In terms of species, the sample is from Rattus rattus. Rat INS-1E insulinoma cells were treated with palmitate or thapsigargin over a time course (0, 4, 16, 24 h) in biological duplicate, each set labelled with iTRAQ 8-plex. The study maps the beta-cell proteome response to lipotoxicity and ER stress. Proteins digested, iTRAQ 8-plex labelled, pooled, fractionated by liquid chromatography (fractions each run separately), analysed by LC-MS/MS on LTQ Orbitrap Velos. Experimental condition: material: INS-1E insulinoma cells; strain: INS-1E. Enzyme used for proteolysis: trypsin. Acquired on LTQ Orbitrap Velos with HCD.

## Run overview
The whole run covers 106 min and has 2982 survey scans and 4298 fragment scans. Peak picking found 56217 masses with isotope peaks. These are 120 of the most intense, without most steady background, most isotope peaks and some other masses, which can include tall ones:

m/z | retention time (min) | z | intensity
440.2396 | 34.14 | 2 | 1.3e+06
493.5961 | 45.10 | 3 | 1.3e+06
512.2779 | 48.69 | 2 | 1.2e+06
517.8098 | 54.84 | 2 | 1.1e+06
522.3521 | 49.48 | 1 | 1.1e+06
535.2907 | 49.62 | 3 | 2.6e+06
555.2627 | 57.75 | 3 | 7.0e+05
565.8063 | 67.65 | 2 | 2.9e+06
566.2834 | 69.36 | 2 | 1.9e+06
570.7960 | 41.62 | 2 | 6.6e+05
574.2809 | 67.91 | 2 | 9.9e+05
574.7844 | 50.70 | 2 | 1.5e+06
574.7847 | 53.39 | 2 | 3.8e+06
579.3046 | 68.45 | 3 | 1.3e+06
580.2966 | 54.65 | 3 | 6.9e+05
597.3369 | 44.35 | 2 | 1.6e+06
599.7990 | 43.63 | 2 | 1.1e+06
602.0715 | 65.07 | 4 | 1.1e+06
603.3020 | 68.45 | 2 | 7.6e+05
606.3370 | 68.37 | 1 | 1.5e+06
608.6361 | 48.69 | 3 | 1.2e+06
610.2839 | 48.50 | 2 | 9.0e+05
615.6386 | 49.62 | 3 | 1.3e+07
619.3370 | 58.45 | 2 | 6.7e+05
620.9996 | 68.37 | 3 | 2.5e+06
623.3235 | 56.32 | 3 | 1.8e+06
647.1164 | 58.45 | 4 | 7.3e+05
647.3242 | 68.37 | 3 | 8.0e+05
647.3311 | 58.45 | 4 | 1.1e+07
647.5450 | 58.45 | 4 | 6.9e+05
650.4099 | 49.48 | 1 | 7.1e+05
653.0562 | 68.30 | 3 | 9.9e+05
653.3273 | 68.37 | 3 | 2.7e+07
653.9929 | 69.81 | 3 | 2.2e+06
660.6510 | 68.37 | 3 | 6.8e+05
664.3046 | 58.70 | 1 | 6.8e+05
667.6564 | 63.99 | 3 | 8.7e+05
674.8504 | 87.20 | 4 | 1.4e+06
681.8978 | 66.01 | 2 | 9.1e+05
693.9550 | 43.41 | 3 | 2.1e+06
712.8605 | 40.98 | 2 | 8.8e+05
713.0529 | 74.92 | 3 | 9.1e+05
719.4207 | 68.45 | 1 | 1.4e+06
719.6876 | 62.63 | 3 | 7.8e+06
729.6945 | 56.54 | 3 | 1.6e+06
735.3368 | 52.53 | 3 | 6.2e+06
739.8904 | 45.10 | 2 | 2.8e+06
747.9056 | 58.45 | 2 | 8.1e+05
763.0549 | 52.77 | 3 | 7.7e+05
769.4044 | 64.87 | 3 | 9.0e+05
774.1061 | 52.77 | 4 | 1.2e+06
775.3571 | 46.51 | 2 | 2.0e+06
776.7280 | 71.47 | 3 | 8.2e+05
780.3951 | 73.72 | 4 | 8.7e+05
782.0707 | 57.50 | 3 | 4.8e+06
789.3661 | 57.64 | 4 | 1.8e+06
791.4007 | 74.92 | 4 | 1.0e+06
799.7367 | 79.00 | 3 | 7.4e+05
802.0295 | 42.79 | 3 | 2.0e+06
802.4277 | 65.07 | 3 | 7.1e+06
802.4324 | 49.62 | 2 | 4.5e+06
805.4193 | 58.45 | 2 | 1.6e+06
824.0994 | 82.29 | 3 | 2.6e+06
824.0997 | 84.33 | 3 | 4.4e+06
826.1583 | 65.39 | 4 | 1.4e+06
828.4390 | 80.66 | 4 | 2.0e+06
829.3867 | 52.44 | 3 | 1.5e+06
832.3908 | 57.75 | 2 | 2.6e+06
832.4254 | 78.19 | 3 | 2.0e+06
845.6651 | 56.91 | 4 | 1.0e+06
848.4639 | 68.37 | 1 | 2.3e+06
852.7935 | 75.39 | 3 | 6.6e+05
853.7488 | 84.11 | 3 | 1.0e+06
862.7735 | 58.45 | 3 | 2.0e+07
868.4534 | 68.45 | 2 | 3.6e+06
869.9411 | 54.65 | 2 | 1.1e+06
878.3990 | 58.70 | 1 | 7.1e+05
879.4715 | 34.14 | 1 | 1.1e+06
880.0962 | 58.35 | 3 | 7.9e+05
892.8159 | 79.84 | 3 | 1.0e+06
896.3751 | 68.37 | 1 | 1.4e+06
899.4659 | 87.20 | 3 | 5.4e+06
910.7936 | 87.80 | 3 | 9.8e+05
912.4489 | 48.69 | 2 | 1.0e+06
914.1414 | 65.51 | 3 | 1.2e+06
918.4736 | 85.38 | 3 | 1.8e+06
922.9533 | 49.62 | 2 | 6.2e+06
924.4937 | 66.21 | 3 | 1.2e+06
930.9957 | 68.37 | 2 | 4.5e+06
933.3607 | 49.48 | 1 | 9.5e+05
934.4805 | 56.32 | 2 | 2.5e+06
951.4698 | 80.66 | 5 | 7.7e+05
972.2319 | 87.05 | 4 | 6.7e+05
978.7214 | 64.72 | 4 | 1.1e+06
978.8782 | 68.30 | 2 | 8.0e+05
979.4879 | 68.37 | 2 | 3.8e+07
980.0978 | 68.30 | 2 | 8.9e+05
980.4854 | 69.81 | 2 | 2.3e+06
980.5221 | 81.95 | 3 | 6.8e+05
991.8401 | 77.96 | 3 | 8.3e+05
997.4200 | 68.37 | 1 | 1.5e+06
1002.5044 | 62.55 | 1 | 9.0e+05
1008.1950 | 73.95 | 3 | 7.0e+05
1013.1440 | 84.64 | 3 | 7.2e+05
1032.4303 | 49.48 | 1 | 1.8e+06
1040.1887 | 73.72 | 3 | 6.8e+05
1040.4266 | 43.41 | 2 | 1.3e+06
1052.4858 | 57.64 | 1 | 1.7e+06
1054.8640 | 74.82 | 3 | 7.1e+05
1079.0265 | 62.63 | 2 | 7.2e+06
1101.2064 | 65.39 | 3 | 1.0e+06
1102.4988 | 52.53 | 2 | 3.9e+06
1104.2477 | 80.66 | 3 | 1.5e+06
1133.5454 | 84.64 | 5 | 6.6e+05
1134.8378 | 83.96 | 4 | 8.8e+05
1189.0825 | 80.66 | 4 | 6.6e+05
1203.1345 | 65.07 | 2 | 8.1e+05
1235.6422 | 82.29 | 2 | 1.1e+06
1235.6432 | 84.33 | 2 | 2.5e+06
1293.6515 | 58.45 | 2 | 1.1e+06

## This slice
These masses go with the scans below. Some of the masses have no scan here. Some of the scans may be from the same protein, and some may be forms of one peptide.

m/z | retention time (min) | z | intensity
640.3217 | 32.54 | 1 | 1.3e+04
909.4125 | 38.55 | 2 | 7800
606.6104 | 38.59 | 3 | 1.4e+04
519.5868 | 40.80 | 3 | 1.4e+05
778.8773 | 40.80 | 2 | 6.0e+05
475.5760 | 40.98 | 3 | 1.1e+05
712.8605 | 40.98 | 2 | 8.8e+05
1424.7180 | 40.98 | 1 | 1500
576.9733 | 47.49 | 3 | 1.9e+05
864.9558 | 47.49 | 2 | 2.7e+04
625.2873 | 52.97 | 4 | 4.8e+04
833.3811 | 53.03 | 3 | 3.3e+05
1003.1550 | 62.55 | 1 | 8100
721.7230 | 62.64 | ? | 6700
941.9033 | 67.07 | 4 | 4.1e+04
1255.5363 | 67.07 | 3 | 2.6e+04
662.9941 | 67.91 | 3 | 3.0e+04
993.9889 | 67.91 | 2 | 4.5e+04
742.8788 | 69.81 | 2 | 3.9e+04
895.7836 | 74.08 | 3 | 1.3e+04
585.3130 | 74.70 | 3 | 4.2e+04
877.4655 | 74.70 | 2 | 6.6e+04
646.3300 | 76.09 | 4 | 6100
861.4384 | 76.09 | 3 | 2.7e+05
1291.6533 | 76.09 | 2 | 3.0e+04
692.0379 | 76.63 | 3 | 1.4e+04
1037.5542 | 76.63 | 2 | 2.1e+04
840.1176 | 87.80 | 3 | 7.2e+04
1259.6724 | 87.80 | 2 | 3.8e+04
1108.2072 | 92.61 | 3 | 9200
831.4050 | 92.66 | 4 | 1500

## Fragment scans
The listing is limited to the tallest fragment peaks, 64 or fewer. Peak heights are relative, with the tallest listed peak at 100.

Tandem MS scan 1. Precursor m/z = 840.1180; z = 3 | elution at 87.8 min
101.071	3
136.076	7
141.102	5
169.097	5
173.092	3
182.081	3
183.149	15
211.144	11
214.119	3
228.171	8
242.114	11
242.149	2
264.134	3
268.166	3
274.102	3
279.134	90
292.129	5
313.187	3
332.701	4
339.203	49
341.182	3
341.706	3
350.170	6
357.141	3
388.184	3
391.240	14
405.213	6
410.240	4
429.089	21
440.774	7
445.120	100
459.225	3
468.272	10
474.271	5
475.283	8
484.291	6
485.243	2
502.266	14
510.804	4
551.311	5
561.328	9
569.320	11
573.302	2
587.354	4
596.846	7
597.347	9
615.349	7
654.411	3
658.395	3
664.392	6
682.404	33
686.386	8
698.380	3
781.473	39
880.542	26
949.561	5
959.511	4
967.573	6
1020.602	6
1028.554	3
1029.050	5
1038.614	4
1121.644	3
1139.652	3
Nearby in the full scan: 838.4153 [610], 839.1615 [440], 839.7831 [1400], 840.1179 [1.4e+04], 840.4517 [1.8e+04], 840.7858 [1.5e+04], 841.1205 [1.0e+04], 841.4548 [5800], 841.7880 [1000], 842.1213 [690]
Identified fragments: y1 +Y = 182.081; y2 +P = 279.134; y3 +A = 350.170; b1 +[iTRAQ8plex]-Y = 468.272; b2 +T = 569.320; b3 +I = 682.404; b4 +V = 781.473; b5 +V = 880.542; b6 +S = 967.573; b7 +A = 1038.614; b8 +T = 1139.652; b2-H2O = 551.311; b3-H2O = 664.392; b6-H2O = 949.561; b7-H2O = 1020.602; b8-H2O = 1121.644; a3 = 654.411; internal ASD = 274.102; internal PLQ = 339.203; internal LQY = 405.213; internal APLQ = 410.240; internal PLQY = 502.266; internal PLQYL = 615.349; internal PLQYLA = 686.386; Imm-Q = 101.071; Imm-Y = 136.076
Best candidate: [iTRAQ8plex]-YTIVVSATASDAAPLQYLAPY (0.99)
From: ATP synthase F(1) complex subunit alpha, mitochondrial (Atp5f1a, P15999, Rattus norvegicus)

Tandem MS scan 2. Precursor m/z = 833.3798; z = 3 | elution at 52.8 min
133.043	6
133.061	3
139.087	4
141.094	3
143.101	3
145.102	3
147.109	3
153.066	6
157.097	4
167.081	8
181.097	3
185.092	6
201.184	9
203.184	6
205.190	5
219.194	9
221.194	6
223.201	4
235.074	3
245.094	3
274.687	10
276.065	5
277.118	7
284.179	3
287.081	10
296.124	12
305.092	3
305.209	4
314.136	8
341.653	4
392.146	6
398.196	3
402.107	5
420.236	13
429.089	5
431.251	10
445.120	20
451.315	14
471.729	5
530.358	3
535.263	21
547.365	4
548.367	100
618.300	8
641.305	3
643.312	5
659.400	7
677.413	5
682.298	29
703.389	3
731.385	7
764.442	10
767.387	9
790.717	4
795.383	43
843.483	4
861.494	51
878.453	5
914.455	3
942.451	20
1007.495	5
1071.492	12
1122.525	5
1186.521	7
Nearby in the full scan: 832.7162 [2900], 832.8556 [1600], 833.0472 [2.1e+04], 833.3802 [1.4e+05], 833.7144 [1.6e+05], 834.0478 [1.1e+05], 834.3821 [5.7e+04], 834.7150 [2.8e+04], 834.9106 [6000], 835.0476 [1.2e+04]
Identified fragments: y1 +K[iTRAQ8plex] = 451.315; y2 +P = 548.367; y2^2 = 274.687; y3 +E = 677.413; y4 +S = 764.442; y5 +P = 861.494; y5^2 = 431.251; b1 +[iTRAQ8plex]-D = 420.236; b2 +D = 535.263; b3 +M[Oxidation] = 682.298; b4 +I = 795.383; b5 +F = 942.451; b6 +E = 1071.492; b7 +D = 1186.521; y2-H2O = 530.358; y3-H2O = 659.400; y5-H2O = 843.483; b3-CH4SO = 618.300; b4-CH4SO = 731.385; b5-CH4SO = 878.453; b6-CH4SO = 1007.495; b7-CH4SO = 1122.525; a4 = 767.387; a5 = 914.455; internal PS-CO = 157.097; internal PS-H2O = 167.081; internal PS = 185.092; internal SM[Oxidation] = 235.074; internal M[Oxidation]P = 245.094; internal DC[Carbamidomethyl] = 276.065; internal FE = 277.118; internal C[Carbamidomethyl]GS-H2O = 287.081; internal PSE-H2O = 296.124; internal C[Carbamidomethyl]GS = 305.092; internal PSE = 314.136; internal FED = 392.146; Imm-C(cam) = 133.043; whole tag = 305.209
Best candidate: [iTRAQ8plex]-DDM[Oxidation]IFEDC[Carbamidomethyl]GSM[Oxidation]PSEPK[iTRAQ8plex] (0.99)
From: Sodium/potassium-transporting ATPase subunit beta-1 (Atp1b1, P07340, Rattus norvegicus)

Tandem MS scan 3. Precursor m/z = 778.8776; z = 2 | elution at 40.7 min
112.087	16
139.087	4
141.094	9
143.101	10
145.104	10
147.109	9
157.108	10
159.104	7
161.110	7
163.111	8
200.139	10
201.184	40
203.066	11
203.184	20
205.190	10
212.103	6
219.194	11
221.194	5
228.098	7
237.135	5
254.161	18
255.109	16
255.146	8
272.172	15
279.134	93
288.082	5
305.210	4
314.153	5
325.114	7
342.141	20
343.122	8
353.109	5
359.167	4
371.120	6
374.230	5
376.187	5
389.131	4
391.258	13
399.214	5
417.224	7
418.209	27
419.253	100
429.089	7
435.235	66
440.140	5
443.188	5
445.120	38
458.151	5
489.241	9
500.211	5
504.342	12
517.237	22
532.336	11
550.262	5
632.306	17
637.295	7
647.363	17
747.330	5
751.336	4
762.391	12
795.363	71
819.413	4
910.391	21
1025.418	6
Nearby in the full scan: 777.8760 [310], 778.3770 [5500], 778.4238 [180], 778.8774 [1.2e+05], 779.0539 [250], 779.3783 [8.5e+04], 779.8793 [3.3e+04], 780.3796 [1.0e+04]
Identified fragments: y2 +PY = 279.134; y3 +R = 435.235; y4 +D = 550.262; y5 +S = 637.295; y7 +GT = 795.363; y8 +D = 910.391; y9 +D = 1025.418; b1 +[iTRAQ8plex]-N = 419.253; b2 +I = 532.336; b3 +D = 647.363; b4 +D = 762.391; b5 +G = 819.413; y3-H2O = 417.224; y3-NH3 = 418.209; a1 = 391.258; a2 = 504.342; internal SD = 203.066; internal RP = 254.161; internal DDG = 288.082; internal SDR = 359.167; internal DDGT = 389.131; Imm-R-NH3 = 112.087; whole tag = 305.210
Best candidate: [iTRAQ8plex]-NIDDGTSDRPY (0.99)
From: Large ribosomal subunit protein eL27 (Rpl27, P61354, Rattus norvegicus)

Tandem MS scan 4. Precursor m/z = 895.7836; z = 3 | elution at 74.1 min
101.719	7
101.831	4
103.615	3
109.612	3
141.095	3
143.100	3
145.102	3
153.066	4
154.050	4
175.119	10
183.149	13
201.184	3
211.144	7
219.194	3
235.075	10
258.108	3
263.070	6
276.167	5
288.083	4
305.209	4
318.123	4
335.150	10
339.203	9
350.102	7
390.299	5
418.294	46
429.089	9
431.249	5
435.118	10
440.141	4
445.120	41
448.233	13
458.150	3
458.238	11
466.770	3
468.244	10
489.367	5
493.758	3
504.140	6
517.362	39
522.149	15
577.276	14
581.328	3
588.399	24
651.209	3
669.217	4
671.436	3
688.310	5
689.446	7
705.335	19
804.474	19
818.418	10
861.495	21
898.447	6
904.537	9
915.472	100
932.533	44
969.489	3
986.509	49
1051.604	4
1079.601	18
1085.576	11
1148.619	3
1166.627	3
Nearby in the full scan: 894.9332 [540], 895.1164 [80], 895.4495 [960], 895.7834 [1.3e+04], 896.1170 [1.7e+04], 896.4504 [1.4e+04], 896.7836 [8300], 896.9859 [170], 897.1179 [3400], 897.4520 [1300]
Identified fragments: y1 +R = 175.119; y2 +C[Carbamidomethyl] = 335.150; y3 +I = 448.233; y4 +E = 577.276; y5 +Q = 705.335; y6 +L = 818.418; y7 +P = 915.472; y7^2 = 458.238; y8 +A = 986.509; y8^2 = 493.758; y9 +V = 1085.576; b1 +[iTRAQ8plex]-L = 418.294; b2 +V = 517.362; b3 +A = 588.399; b4 +T = 689.446; b5 +D = 804.474; b6 +G = 861.495; b7 +A = 932.533; b8 +F = 1079.601; b9 +S = 1166.627; y2-NH3 = 318.123; y5-NH3 = 688.310; y7-NH3 = 898.447; y8-NH3 = 969.489; b4-H2O = 671.436; b9-H2O = 1148.619; a1 = 390.299; a2 = 489.367; a7 = 904.537; a8 = 1051.604; internal PL-CO = 183.149; internal PL = 211.144; internal SM[Oxidation] = 235.075; internal QE = 258.108; internal M[Oxidation]D = 263.070; internal DGD = 288.083; internal PLQ = 339.203; internal SM[Oxidation]D = 350.102; internal M[Oxidation]DGD = 435.118; internal PLQE = 468.244; internal PLQEI = 581.328; whole tag = 305.209
Best candidate: [iTRAQ8plex]-LVATDGAFSM[Oxidation]DGDVAPLQEIC[Carbamidomethyl]R (0.90)
From: Glycine C-acetyltransferase (Gcat, A0A0G2K2Q2, Rattus norvegicus)

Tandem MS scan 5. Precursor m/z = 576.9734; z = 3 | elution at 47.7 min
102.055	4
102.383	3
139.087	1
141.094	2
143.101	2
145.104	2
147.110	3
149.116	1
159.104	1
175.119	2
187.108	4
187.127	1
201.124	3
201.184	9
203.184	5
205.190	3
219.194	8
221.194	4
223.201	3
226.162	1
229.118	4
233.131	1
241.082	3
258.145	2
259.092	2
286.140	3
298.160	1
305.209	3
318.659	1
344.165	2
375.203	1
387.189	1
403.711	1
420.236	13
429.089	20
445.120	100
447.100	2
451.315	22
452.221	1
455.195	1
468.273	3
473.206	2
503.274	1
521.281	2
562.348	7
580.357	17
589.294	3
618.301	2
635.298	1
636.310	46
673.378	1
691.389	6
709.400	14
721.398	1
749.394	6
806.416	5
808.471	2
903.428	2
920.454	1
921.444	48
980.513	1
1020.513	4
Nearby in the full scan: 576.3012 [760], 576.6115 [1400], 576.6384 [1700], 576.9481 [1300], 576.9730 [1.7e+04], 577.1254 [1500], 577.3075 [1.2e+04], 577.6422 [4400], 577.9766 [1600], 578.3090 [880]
Identified fragments: y1 +K[iTRAQ8plex] = 451.315; y1^2 = 226.162; y2 +E = 580.357; y3 +E = 709.400; y4 +V = 808.471; y6 +GD = 980.513; b1 +[iTRAQ8plex]-D = 420.236; b2 +T = 521.281; b3 +D = 636.310; b4 +L = 749.394; b5 +G = 806.416; b6 +D = 921.444; b7 +V = 1020.513; y2-H2O = 562.348; y3-H2O = 691.389; b2-H2O = 503.274; b3-H2O = 618.301; b6-H2O = 903.428; a4 = 721.398; internal DL-CO = 201.124; internal DL = 229.118; internal EE-H2O = 241.082; internal EE = 259.092; internal DLG = 286.140; internal TDLG = 387.189; Imm-E = 102.055; whole tag = 305.209
Best candidate: [iTRAQ8plex]-DTDLGDVEEK[iTRAQ8plex] (0.99)
From: Sec1 family domain containing 2 (Scfd2, Q5U2R9, Rattus norvegicus)

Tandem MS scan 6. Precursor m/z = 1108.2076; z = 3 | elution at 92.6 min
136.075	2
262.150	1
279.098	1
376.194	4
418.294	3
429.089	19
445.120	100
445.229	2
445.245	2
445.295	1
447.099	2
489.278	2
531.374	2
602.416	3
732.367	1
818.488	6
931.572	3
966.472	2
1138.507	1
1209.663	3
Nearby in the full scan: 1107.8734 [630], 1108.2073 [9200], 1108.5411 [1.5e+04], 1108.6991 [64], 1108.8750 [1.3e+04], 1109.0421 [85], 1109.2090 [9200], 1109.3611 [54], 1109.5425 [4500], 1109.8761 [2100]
Identified fragments: y2 +SR = 262.150; y3 +N = 376.194; y4 +I = 489.278; y6 +NE = 732.367; y8 +SF = 966.472; y10 +GD = 1138.507; b1 +[iTRAQ8plex]-L = 418.294; b2 +L = 531.374; b3 +A = 602.416; b5 +SE = 818.488; b6 +I = 931.572; b8 +YD = 1209.663; Imm-Y = 136.075
Best candidate: [iTRAQ8plex]-LLASEIYDILQSSNM[Oxidation]ADGDSFNEINSR (0.90)
From: Armadillo repeat-containing protein 1 (Armc1, A0A9K3Y717, Rattus norvegicus)

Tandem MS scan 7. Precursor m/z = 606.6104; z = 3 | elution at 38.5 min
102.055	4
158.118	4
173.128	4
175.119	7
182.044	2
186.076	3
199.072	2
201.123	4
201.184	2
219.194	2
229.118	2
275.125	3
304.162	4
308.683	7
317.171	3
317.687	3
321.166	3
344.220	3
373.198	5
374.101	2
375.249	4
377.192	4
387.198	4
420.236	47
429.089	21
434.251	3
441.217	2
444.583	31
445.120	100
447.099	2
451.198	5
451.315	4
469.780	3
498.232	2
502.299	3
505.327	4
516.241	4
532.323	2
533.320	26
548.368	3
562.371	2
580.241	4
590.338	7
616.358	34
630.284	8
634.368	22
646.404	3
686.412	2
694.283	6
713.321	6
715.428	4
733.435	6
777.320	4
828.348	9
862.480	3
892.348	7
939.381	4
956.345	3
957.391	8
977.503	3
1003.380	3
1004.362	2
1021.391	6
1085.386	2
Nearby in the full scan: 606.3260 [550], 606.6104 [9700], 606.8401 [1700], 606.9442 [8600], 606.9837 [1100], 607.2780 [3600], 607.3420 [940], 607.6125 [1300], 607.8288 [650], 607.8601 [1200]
Identified fragments: y1 +R = 175.119; y2 +E = 304.162; y3 +M[Oxidation] = 451.198; y4 +E = 580.241; y5 +N = 694.283; y7 +DM[Oxidation] = 956.345; y8 +E = 1085.386; b1 +[iTRAQ8plex]-D = 420.236; b2 +I = 533.320; b3 +T = 634.368; b4 +V = 733.435; b5 +E = 862.480; b6 +D = 977.503; y3-CH4SO = 387.198; y4-CH4SO = 516.241; y5-CH4SO = 630.284; y6-CH4SO = 777.320; y7-CH4SO = 892.348; y8-CH4SO = 1021.391; b3-H2O = 616.358; b4-H2O = 715.428; a2 = 505.327; Imm-E = 102.055
Best candidate: [iTRAQ8plex]-DITVEDM[Oxidation]NEM[Oxidation]ER (0.99)
From: Cyclin Y-like 1 (Ccnyl1, F1M4U0, Rattus norvegicus)

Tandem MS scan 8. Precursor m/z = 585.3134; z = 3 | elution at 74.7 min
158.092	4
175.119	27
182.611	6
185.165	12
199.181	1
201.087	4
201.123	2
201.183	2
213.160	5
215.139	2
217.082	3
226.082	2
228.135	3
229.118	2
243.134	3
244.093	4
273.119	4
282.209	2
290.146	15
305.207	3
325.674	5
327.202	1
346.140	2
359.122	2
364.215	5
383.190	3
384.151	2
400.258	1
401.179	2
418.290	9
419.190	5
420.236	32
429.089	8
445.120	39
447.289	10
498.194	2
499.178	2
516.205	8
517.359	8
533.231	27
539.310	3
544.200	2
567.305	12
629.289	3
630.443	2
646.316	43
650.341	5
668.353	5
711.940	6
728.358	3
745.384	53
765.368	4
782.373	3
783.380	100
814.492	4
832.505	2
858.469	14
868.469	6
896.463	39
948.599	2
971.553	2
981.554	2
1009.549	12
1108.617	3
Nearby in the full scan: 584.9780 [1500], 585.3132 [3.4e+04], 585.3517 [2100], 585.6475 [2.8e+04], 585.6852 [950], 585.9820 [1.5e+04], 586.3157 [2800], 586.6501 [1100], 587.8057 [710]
Identified fragments: y1 +R = 175.119; y2 +D = 290.146; y3 +E = 419.190; y4 +N = 533.231; y5 +I = 646.316; y6 +V = 745.384; y7 +I = 858.469; y8 +L = 971.553; b1 +[iTRAQ8plex]-D = 420.236; b2 +F = 567.305; b3 +T = 668.353; b4 +D = 783.380; b5 +L = 896.463; b6 +I = 1009.549; b7 +V = 1108.617; y1-NH3 = 158.092; y2-NH3 = 273.119; y3-H2O = 401.179; y4-NH3 = 516.205; y5-NH3 = 629.289; y6-NH3 = 728.358; b3-H2O = 650.341; b4-H2O = 765.368; a2 = 539.310; a5 = 868.469; a6 = 981.554; internal IV-CO = 185.165; internal DL-CO = 201.123; internal IV = 213.160; internal TD = 217.082; internal NE-H2O = 226.082; internal IN = 228.135; internal DL = 229.118; internal NE = 244.093; internal VIN = 327.202; internal NED = 359.122; whole tag = 305.207
Best candidate: [iTRAQ8plex]-DFTDLIVINEDR (0.99)
From: Ribosome production factor 1 (Rpf1, Q5RJS9, Rattus norvegicus)

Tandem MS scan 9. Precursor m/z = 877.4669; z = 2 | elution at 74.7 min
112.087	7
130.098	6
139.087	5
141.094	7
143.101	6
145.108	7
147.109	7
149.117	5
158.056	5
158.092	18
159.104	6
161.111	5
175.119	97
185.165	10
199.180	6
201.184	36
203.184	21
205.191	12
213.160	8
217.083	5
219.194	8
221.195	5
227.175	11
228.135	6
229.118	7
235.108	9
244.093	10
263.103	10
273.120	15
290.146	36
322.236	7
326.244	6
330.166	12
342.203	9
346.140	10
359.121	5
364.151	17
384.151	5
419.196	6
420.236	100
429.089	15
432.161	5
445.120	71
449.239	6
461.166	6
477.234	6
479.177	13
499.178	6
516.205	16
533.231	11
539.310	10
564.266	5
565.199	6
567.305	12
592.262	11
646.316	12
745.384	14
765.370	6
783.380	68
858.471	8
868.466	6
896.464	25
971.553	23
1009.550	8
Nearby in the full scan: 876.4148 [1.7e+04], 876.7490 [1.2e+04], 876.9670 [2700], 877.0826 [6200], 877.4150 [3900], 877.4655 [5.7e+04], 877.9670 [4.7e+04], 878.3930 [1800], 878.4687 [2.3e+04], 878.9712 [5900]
Same neutral mass as scan 8, at another charge and at about the same time. The peaks in common include that scan's b6, y1, y2, y4, y5, y6, y7 and y8.
Identified fragments: y1 +R = 175.119; y2 +D = 290.146; y4 +NE = 533.231; y5 +I = 646.316; y6 +V = 745.384; y7 +I = 858.471; y8 +L = 971.553; b1 +[iTRAQ8plex]-D = 420.236; b2 +F = 567.305; b4 +TD = 783.380; b5 +L = 896.464; b6 +I = 1009.550; y1-NH3 = 158.092; y2-NH3 = 273.120; y4-NH3 = 516.205; b4-H2O = 765.370; a2 = 539.310; parent-H2O^2 = 868.466; internal IV-CO = 185.165; internal LI-CO = 199.180; internal IV = 213.160; internal TD = 217.083; internal LI = 227.175; internal IN = 228.135; internal DL = 229.118; internal NE = 244.093; internal LIV = 326.244; internal TDL = 330.166; internal DLI = 342.203; internal FTD-H2O = 346.140; internal NED = 359.121; internal FTD = 364.151; internal FTDL = 477.234; Imm-R-NH3 = 112.087
Best candidate: [iTRAQ8plex]-DFTDLIVINEDR (0.99)
From: Ribosome production factor 1 (Rpf1, Q5RJS9, Rattus norvegicus)

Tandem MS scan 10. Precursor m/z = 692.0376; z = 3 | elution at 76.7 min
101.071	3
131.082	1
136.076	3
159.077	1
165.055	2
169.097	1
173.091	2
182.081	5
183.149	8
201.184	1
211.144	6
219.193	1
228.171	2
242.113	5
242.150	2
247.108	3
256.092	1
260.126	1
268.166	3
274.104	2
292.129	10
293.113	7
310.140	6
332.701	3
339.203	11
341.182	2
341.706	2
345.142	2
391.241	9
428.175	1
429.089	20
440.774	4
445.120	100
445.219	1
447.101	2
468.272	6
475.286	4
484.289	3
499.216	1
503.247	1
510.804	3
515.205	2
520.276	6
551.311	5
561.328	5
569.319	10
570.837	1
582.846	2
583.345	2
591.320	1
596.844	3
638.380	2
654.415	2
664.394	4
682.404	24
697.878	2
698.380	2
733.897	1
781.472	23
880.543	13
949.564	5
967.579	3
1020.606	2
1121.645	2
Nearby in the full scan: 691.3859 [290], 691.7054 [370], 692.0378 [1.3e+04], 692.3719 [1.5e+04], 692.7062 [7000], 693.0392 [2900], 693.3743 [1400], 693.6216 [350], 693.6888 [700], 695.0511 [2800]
Compared with scan 1, this peptide measures about 444.24 Da lighter. The peaks in common include scan 1's b1, b2, b3, b4, b5, b6 and y1.
Identified fragments: y1 +Y = 182.081; y2 +Q = 310.140; y4 +PL = 520.276; y5 +A = 591.320; b1 +[iTRAQ8plex]-Y = 468.272; b2 +T = 569.319; b3 +I = 682.404; b4 +V = 781.472; b5 +V = 880.543; b6 +S = 967.579; y2-H2O = 292.129; y2-NH3 = 293.113; y4-NH3 = 503.247; b2-H2O = 551.311; b3-H2O = 664.394; b6-H2O = 949.564; b7-H2O = 1020.606; b8-H2O = 1121.645; a3 = 654.415; internal SAT-H2O = 242.113; internal ASD-H2O = 256.092; internal SAT = 260.126; internal ASD = 274.104; internal PLQ = 339.203; internal ASDA = 345.142; Imm-Q = 101.071; Imm-Y = 136.076
Best candidate: [iTRAQ8plex]-YTIVVSATASDAAPLQY (0.99)
From: ATP synthase F(1) complex subunit alpha, mitochondrial (Atp5f1a, P15999, Rattus norvegicus)

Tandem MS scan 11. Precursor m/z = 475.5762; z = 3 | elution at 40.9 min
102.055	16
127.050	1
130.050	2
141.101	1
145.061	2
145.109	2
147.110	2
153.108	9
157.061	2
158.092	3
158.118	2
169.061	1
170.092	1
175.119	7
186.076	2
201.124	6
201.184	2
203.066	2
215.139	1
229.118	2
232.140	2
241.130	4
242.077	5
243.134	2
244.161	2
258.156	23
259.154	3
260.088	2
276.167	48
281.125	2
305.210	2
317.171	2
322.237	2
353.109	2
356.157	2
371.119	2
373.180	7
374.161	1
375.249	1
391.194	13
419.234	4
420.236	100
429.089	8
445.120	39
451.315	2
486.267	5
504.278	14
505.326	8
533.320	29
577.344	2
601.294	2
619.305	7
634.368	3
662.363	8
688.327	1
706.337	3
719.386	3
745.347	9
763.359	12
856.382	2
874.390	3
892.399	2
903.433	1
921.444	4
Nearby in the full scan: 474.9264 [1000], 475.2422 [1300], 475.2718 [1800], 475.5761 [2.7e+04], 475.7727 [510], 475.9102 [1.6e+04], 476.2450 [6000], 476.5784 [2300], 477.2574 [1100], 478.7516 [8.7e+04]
Identified fragments: y1 +R = 175.119; y2 +T = 276.167; y3 +D = 391.194; y4 +I = 504.278; y5 +D = 619.305; y6 +S = 706.337; y7 +G = 763.359; y8 +E = 892.399; b1 +[iTRAQ8plex]-D = 420.236; b2 +L = 533.320; b3 +E = 662.363; b4 +G = 719.386; b6 +SD = 921.444; y1-NH3 = 158.092; y2-H2O = 258.156; y3-H2O = 373.180; y4-H2O = 486.267; y5-H2O = 601.294; y6-H2O = 688.327; y7-H2O = 745.347; y8-H2O = 874.390; b6-H2O = 903.433; a2 = 505.326; a3 = 634.368; internal GS-H2O = 127.050; internal GS = 145.061; internal DI-CO = 201.124; internal SD = 203.066; internal LE-CO = 215.139; internal DI = 229.118; internal GSD-H2O = 242.077; internal LE = 243.134; internal GSD = 260.088; Imm-E = 102.055; whole tag = 305.210
Best candidate: [iTRAQ8plex]-DLEGSDIDTR (0.99)
From: Exportin-2 (Cse1l, A0ABK0L107, Rattus norvegicus)

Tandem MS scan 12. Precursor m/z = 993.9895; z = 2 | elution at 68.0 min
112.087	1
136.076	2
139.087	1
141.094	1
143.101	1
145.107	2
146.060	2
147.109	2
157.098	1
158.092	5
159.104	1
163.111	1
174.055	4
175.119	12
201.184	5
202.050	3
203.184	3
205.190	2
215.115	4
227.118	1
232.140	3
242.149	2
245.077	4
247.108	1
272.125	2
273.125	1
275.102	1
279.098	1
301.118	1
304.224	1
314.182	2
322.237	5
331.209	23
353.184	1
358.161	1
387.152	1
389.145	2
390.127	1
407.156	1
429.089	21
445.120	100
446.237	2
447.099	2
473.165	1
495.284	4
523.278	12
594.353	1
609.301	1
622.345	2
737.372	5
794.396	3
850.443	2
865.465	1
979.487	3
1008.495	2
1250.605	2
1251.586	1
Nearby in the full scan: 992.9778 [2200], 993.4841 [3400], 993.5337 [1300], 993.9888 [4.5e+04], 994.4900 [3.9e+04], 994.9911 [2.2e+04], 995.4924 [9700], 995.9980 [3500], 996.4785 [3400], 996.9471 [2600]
Identified fragments: y1 +R = 175.119; y2 +G = 232.140; y3 +V = 331.209; y4 +D = 446.237; y5 +Y = 609.301; y7 +IQ = 850.443; y8 +E = 979.487; b1 +[iTRAQ8plex]-W[Dioxidation] = 523.278; b2 +V = 622.345; b3 +D = 737.372; b4 +G = 794.396; b6 +VD = 1008.495; b8 +EI = 1250.605; y1-NH3 = 158.092; y2-NH3 = 215.115; y3-NH3 = 314.182; a1 = 495.284; a2 = 594.353; internal VDG = 272.125; internal DEI = 358.161; internal DGVD = 387.152; internal QYD = 407.156; Imm-R-NH3 = 112.087; Imm-Y = 136.076
Best candidate: [iTRAQ8plex]-W[Dioxidation]VDGVDEIQYDVGR (0.90)
From: Syntaxin 16 (Stx16, D3Z9R7, Rattus norvegicus)

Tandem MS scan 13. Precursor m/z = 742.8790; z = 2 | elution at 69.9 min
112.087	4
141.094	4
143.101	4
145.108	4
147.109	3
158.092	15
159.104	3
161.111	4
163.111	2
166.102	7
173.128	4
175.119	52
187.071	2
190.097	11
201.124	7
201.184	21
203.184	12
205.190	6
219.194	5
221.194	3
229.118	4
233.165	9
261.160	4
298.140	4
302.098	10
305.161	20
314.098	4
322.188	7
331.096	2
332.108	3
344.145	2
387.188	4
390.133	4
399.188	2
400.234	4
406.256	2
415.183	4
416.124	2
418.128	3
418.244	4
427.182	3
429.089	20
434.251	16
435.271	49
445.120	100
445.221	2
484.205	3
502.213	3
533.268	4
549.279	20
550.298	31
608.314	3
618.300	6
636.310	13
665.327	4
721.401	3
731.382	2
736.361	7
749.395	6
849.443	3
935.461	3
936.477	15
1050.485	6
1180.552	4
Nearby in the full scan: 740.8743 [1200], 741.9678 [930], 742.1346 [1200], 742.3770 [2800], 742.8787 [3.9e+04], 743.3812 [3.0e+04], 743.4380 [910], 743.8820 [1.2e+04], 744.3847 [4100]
Identified fragments: y1 +R = 175.119; y2 +F = 322.188; y3 +L = 435.271; y4 +D = 550.298; y5 +D = 665.327; y6 +A = 736.361; y7 +L = 849.443; y8 +S = 936.477; b1 +[iTRAQ8plex]-E = 434.251; b2 +D = 549.279; b3 +S = 636.310; b4 +L = 749.395; b6 +AD = 935.461; b7 +D = 1050.485; y1-NH3 = 158.092; y2-NH3 = 305.161; y3-NH3 = 418.244; y4-NH3 = 533.268; b3-H2O = 618.300; b4-H2O = 731.382; a1 = 406.256; a3 = 608.314; a4 = 721.401; internal SL-CO = 173.128; internal AD = 187.071; internal SL = 201.124; internal DL = 229.118; internal LF-CO = 233.165; internal LF = 261.160; internal ADD = 302.098; internal DDL = 344.145; internal DSLA = 387.188; internal LADD = 415.183; Imm-R-NH3 = 112.087
Best candidate: [iTRAQ8plex]-EDSLADDLFR (0.99)
From: Nibrin (Nbn, Q9JIL9, Rattus norvegicus)

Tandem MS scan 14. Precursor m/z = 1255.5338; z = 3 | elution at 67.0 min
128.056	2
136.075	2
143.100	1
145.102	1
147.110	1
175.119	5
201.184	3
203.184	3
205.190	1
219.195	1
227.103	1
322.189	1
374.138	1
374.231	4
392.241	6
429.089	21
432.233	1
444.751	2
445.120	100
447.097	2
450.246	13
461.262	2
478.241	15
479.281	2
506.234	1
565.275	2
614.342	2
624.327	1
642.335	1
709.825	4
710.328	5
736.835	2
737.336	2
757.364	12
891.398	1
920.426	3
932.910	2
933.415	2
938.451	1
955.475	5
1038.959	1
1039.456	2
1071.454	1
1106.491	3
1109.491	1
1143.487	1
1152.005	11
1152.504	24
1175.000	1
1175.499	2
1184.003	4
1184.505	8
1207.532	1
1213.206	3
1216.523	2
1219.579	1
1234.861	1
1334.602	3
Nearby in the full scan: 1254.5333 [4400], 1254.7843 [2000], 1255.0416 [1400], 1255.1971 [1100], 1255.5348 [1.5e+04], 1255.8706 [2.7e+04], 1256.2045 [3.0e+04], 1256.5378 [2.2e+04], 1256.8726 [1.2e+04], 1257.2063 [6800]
Identified fragments: y1 +R = 175.119; y2 +F = 322.189; y3 +Q = 450.246; y4 +D = 565.275; y7 +AYR = 955.475; y7^2 = 478.241; y11^2 = 709.825; y14^2 +AYE = 891.398; b1 +[iTRAQ8plex]-S = 392.241; b2 +S = 479.281; b3 +Y = 642.335; b4 +D = 757.364; b5 +Y = 920.426; b7 +GE = 1106.491; b8 +L = 1219.579; b9 +D = 1334.602; y3-H2O = 432.233; y7-NH3 = 938.451; y9-NH3 = 1216.523; b2-H2O = 461.262; b3-H2O = 624.327; a3 = 614.342; internal PEM[Oxidation] = 374.138; internal DAYR = 506.234; Imm-Y = 136.075; y11^2 M+1 = 710.328
Best candidate: [iTRAQ8plex]-SSYDYGELDPEM[Oxidation]EM[Oxidation]AYEGQYDAYRDQFR (0.99)
From: A kinase (PRKA) anchor protein 8-like (Akap8l, A0A9K3Y6N0, Rattus norvegicus)

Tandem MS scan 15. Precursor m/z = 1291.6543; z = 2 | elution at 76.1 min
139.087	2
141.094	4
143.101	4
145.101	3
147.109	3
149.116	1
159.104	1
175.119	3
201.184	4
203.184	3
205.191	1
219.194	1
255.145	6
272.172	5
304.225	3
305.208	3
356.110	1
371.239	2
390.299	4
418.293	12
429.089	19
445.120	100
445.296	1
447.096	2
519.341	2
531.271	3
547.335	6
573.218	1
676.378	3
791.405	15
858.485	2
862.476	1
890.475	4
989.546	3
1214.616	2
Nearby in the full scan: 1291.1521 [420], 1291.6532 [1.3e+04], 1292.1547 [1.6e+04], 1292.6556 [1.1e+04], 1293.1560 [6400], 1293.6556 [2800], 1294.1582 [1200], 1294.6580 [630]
Identified fragments: y1 +R = 175.119; y2 +P = 272.172; y3 +V = 371.239; y4 +C[Carbamidomethyl] = 531.271; y7 +LLT = 858.485; b1 +[iTRAQ8plex]-I = 418.293; b2 +E = 547.335; b3 +E = 676.378; b4 +D = 791.405; b5 +V = 890.475; b6 +V = 989.546; y2-NH3 = 255.145; y11-CH4SO = 1214.616; a1 = 390.299; a2 = 519.341; a5 = 862.476; whole tag = 305.208
Best candidate: [iTRAQ8plex]-IEEDVVVTDSGM[Oxidation]ELLTC[Carbamidomethyl]VPR (0.99)
From: Xaa-Pro dipeptidase (Pepd, Q5I0D7, Rattus norvegicus)

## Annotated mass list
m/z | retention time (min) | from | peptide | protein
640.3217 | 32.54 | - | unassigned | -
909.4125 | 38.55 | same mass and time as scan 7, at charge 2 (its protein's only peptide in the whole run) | [iTRAQ8plex]-DITVEDM[Oxidation]NEM[Oxidation]ER | Ccnyl1 (rests on one peptide)
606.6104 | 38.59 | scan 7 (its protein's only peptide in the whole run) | [iTRAQ8plex]-DITVEDM[Oxidation]NEM[Oxidation]ER | Ccnyl1 (rests on one peptide)
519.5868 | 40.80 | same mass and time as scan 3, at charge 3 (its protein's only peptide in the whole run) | [iTRAQ8plex]-NIDDGTSDRPY | Rpl27 (rests on one peptide)
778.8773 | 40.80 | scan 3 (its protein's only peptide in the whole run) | [iTRAQ8plex]-NIDDGTSDRPY | Rpl27 (rests on one peptide)
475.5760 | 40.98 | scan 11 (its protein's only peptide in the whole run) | [iTRAQ8plex]-DLEGSDIDTR | Cse1l (rests on one peptide)
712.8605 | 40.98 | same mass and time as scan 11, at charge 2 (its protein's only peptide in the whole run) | [iTRAQ8plex]-DLEGSDIDTR | Cse1l (rests on one peptide)
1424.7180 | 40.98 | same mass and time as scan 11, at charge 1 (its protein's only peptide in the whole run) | [iTRAQ8plex]-DLEGSDIDTR | Cse1l (rests on one peptide)
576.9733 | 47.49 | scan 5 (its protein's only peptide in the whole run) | [iTRAQ8plex]-DTDLGDVEEK[iTRAQ8plex] | Scfd2 (rests on one peptide)
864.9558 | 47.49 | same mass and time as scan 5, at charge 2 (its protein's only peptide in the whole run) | [iTRAQ8plex]-DTDLGDVEEK[iTRAQ8plex] | Scfd2 (rests on one peptide)
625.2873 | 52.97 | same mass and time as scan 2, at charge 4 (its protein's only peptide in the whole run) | [iTRAQ8plex]-DDM[Oxidation]IFEDC[Carbamidomethyl]GSM[Oxidation]PSEPK[iTRAQ8plex] | Atp1b1 (rests on one peptide)
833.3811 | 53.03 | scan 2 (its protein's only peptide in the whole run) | [iTRAQ8plex]-DDM[Oxidation]IFEDC[Carbamidomethyl]GSM[Oxidation]PSEPK[iTRAQ8plex] | Atp1b1 (rests on one peptide)
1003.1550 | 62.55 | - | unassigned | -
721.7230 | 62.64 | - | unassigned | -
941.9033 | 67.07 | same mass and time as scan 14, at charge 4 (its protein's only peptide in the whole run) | [iTRAQ8plex]-SSYDYGELDPEM[Oxidation]EM[Oxidation]AYEGQYDAYRDQFR | Akap8l (rests on one peptide)
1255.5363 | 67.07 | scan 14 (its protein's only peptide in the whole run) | [iTRAQ8plex]-SSYDYGELDPEM[Oxidation]EM[Oxidation]AYEGQYDAYRDQFR | Akap8l (rests on one peptide)
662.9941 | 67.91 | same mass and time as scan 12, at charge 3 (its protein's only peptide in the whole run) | [iTRAQ8plex]-W[Dioxidation]VDGVDEIQYDVGR | Stx16 (rests on one peptide)
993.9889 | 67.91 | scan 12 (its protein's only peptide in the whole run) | [iTRAQ8plex]-W[Dioxidation]VDGVDEIQYDVGR | Stx16 (rests on one peptide)
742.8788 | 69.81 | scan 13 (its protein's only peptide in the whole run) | [iTRAQ8plex]-EDSLADDLFR | Nbn (rests on one peptide)
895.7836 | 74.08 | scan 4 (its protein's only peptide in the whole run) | [iTRAQ8plex]-LVATDGAFSM[Oxidation]DGDVAPLQEIC[Carbamidomethyl]R | Gcat (rests on one peptide)
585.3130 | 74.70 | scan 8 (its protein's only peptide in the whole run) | [iTRAQ8plex]-DFTDLIVINEDR | Rpf1 (rests on one peptide)
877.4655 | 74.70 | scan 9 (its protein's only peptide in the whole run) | [iTRAQ8plex]-DFTDLIVINEDR | Rpf1 (rests on one peptide)
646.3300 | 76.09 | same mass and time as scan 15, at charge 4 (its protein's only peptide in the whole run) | [iTRAQ8plex]-IEEDVVVTDSGM[Oxidation]ELLTC[Carbamidomethyl]VPR | Pepd (rests on one peptide)
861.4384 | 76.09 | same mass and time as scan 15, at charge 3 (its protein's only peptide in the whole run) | [iTRAQ8plex]-IEEDVVVTDSGM[Oxidation]ELLTC[Carbamidomethyl]VPR | Pepd (rests on one peptide)
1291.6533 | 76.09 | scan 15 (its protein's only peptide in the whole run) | [iTRAQ8plex]-IEEDVVVTDSGM[Oxidation]ELLTC[Carbamidomethyl]VPR | Pepd (rests on one peptide)
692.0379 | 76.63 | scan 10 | [iTRAQ8plex]-YTIVVSATASDAAPLQY | Atp5f1a
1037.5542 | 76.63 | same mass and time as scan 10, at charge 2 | [iTRAQ8plex]-YTIVVSATASDAAPLQY | Atp5f1a
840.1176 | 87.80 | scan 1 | [iTRAQ8plex]-YTIVVSATASDAAPLQYLAPY | Atp5f1a
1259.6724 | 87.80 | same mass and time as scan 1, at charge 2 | [iTRAQ8plex]-YTIVVSATASDAAPLQYLAPY | Atp5f1a
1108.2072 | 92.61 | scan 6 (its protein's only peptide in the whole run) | [iTRAQ8plex]-LLASEIYDILQSSNM[Oxidation]ADGDSFNEINSR | Armc1 (rests on one peptide)
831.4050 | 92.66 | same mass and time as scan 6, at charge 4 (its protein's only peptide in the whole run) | [iTRAQ8plex]-LLASEIYDILQSSNM[Oxidation]ADGDSFNEINSR | Armc1 (rests on one peptide)

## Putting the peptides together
- Scans 1 and 10: 2 peptides of ATP synthase F(1) complex subunit alpha, mitochondrial (Atp5f1a, P15999, Rattus norvegicus). These scans cover residues 271-291 of its 553 residues.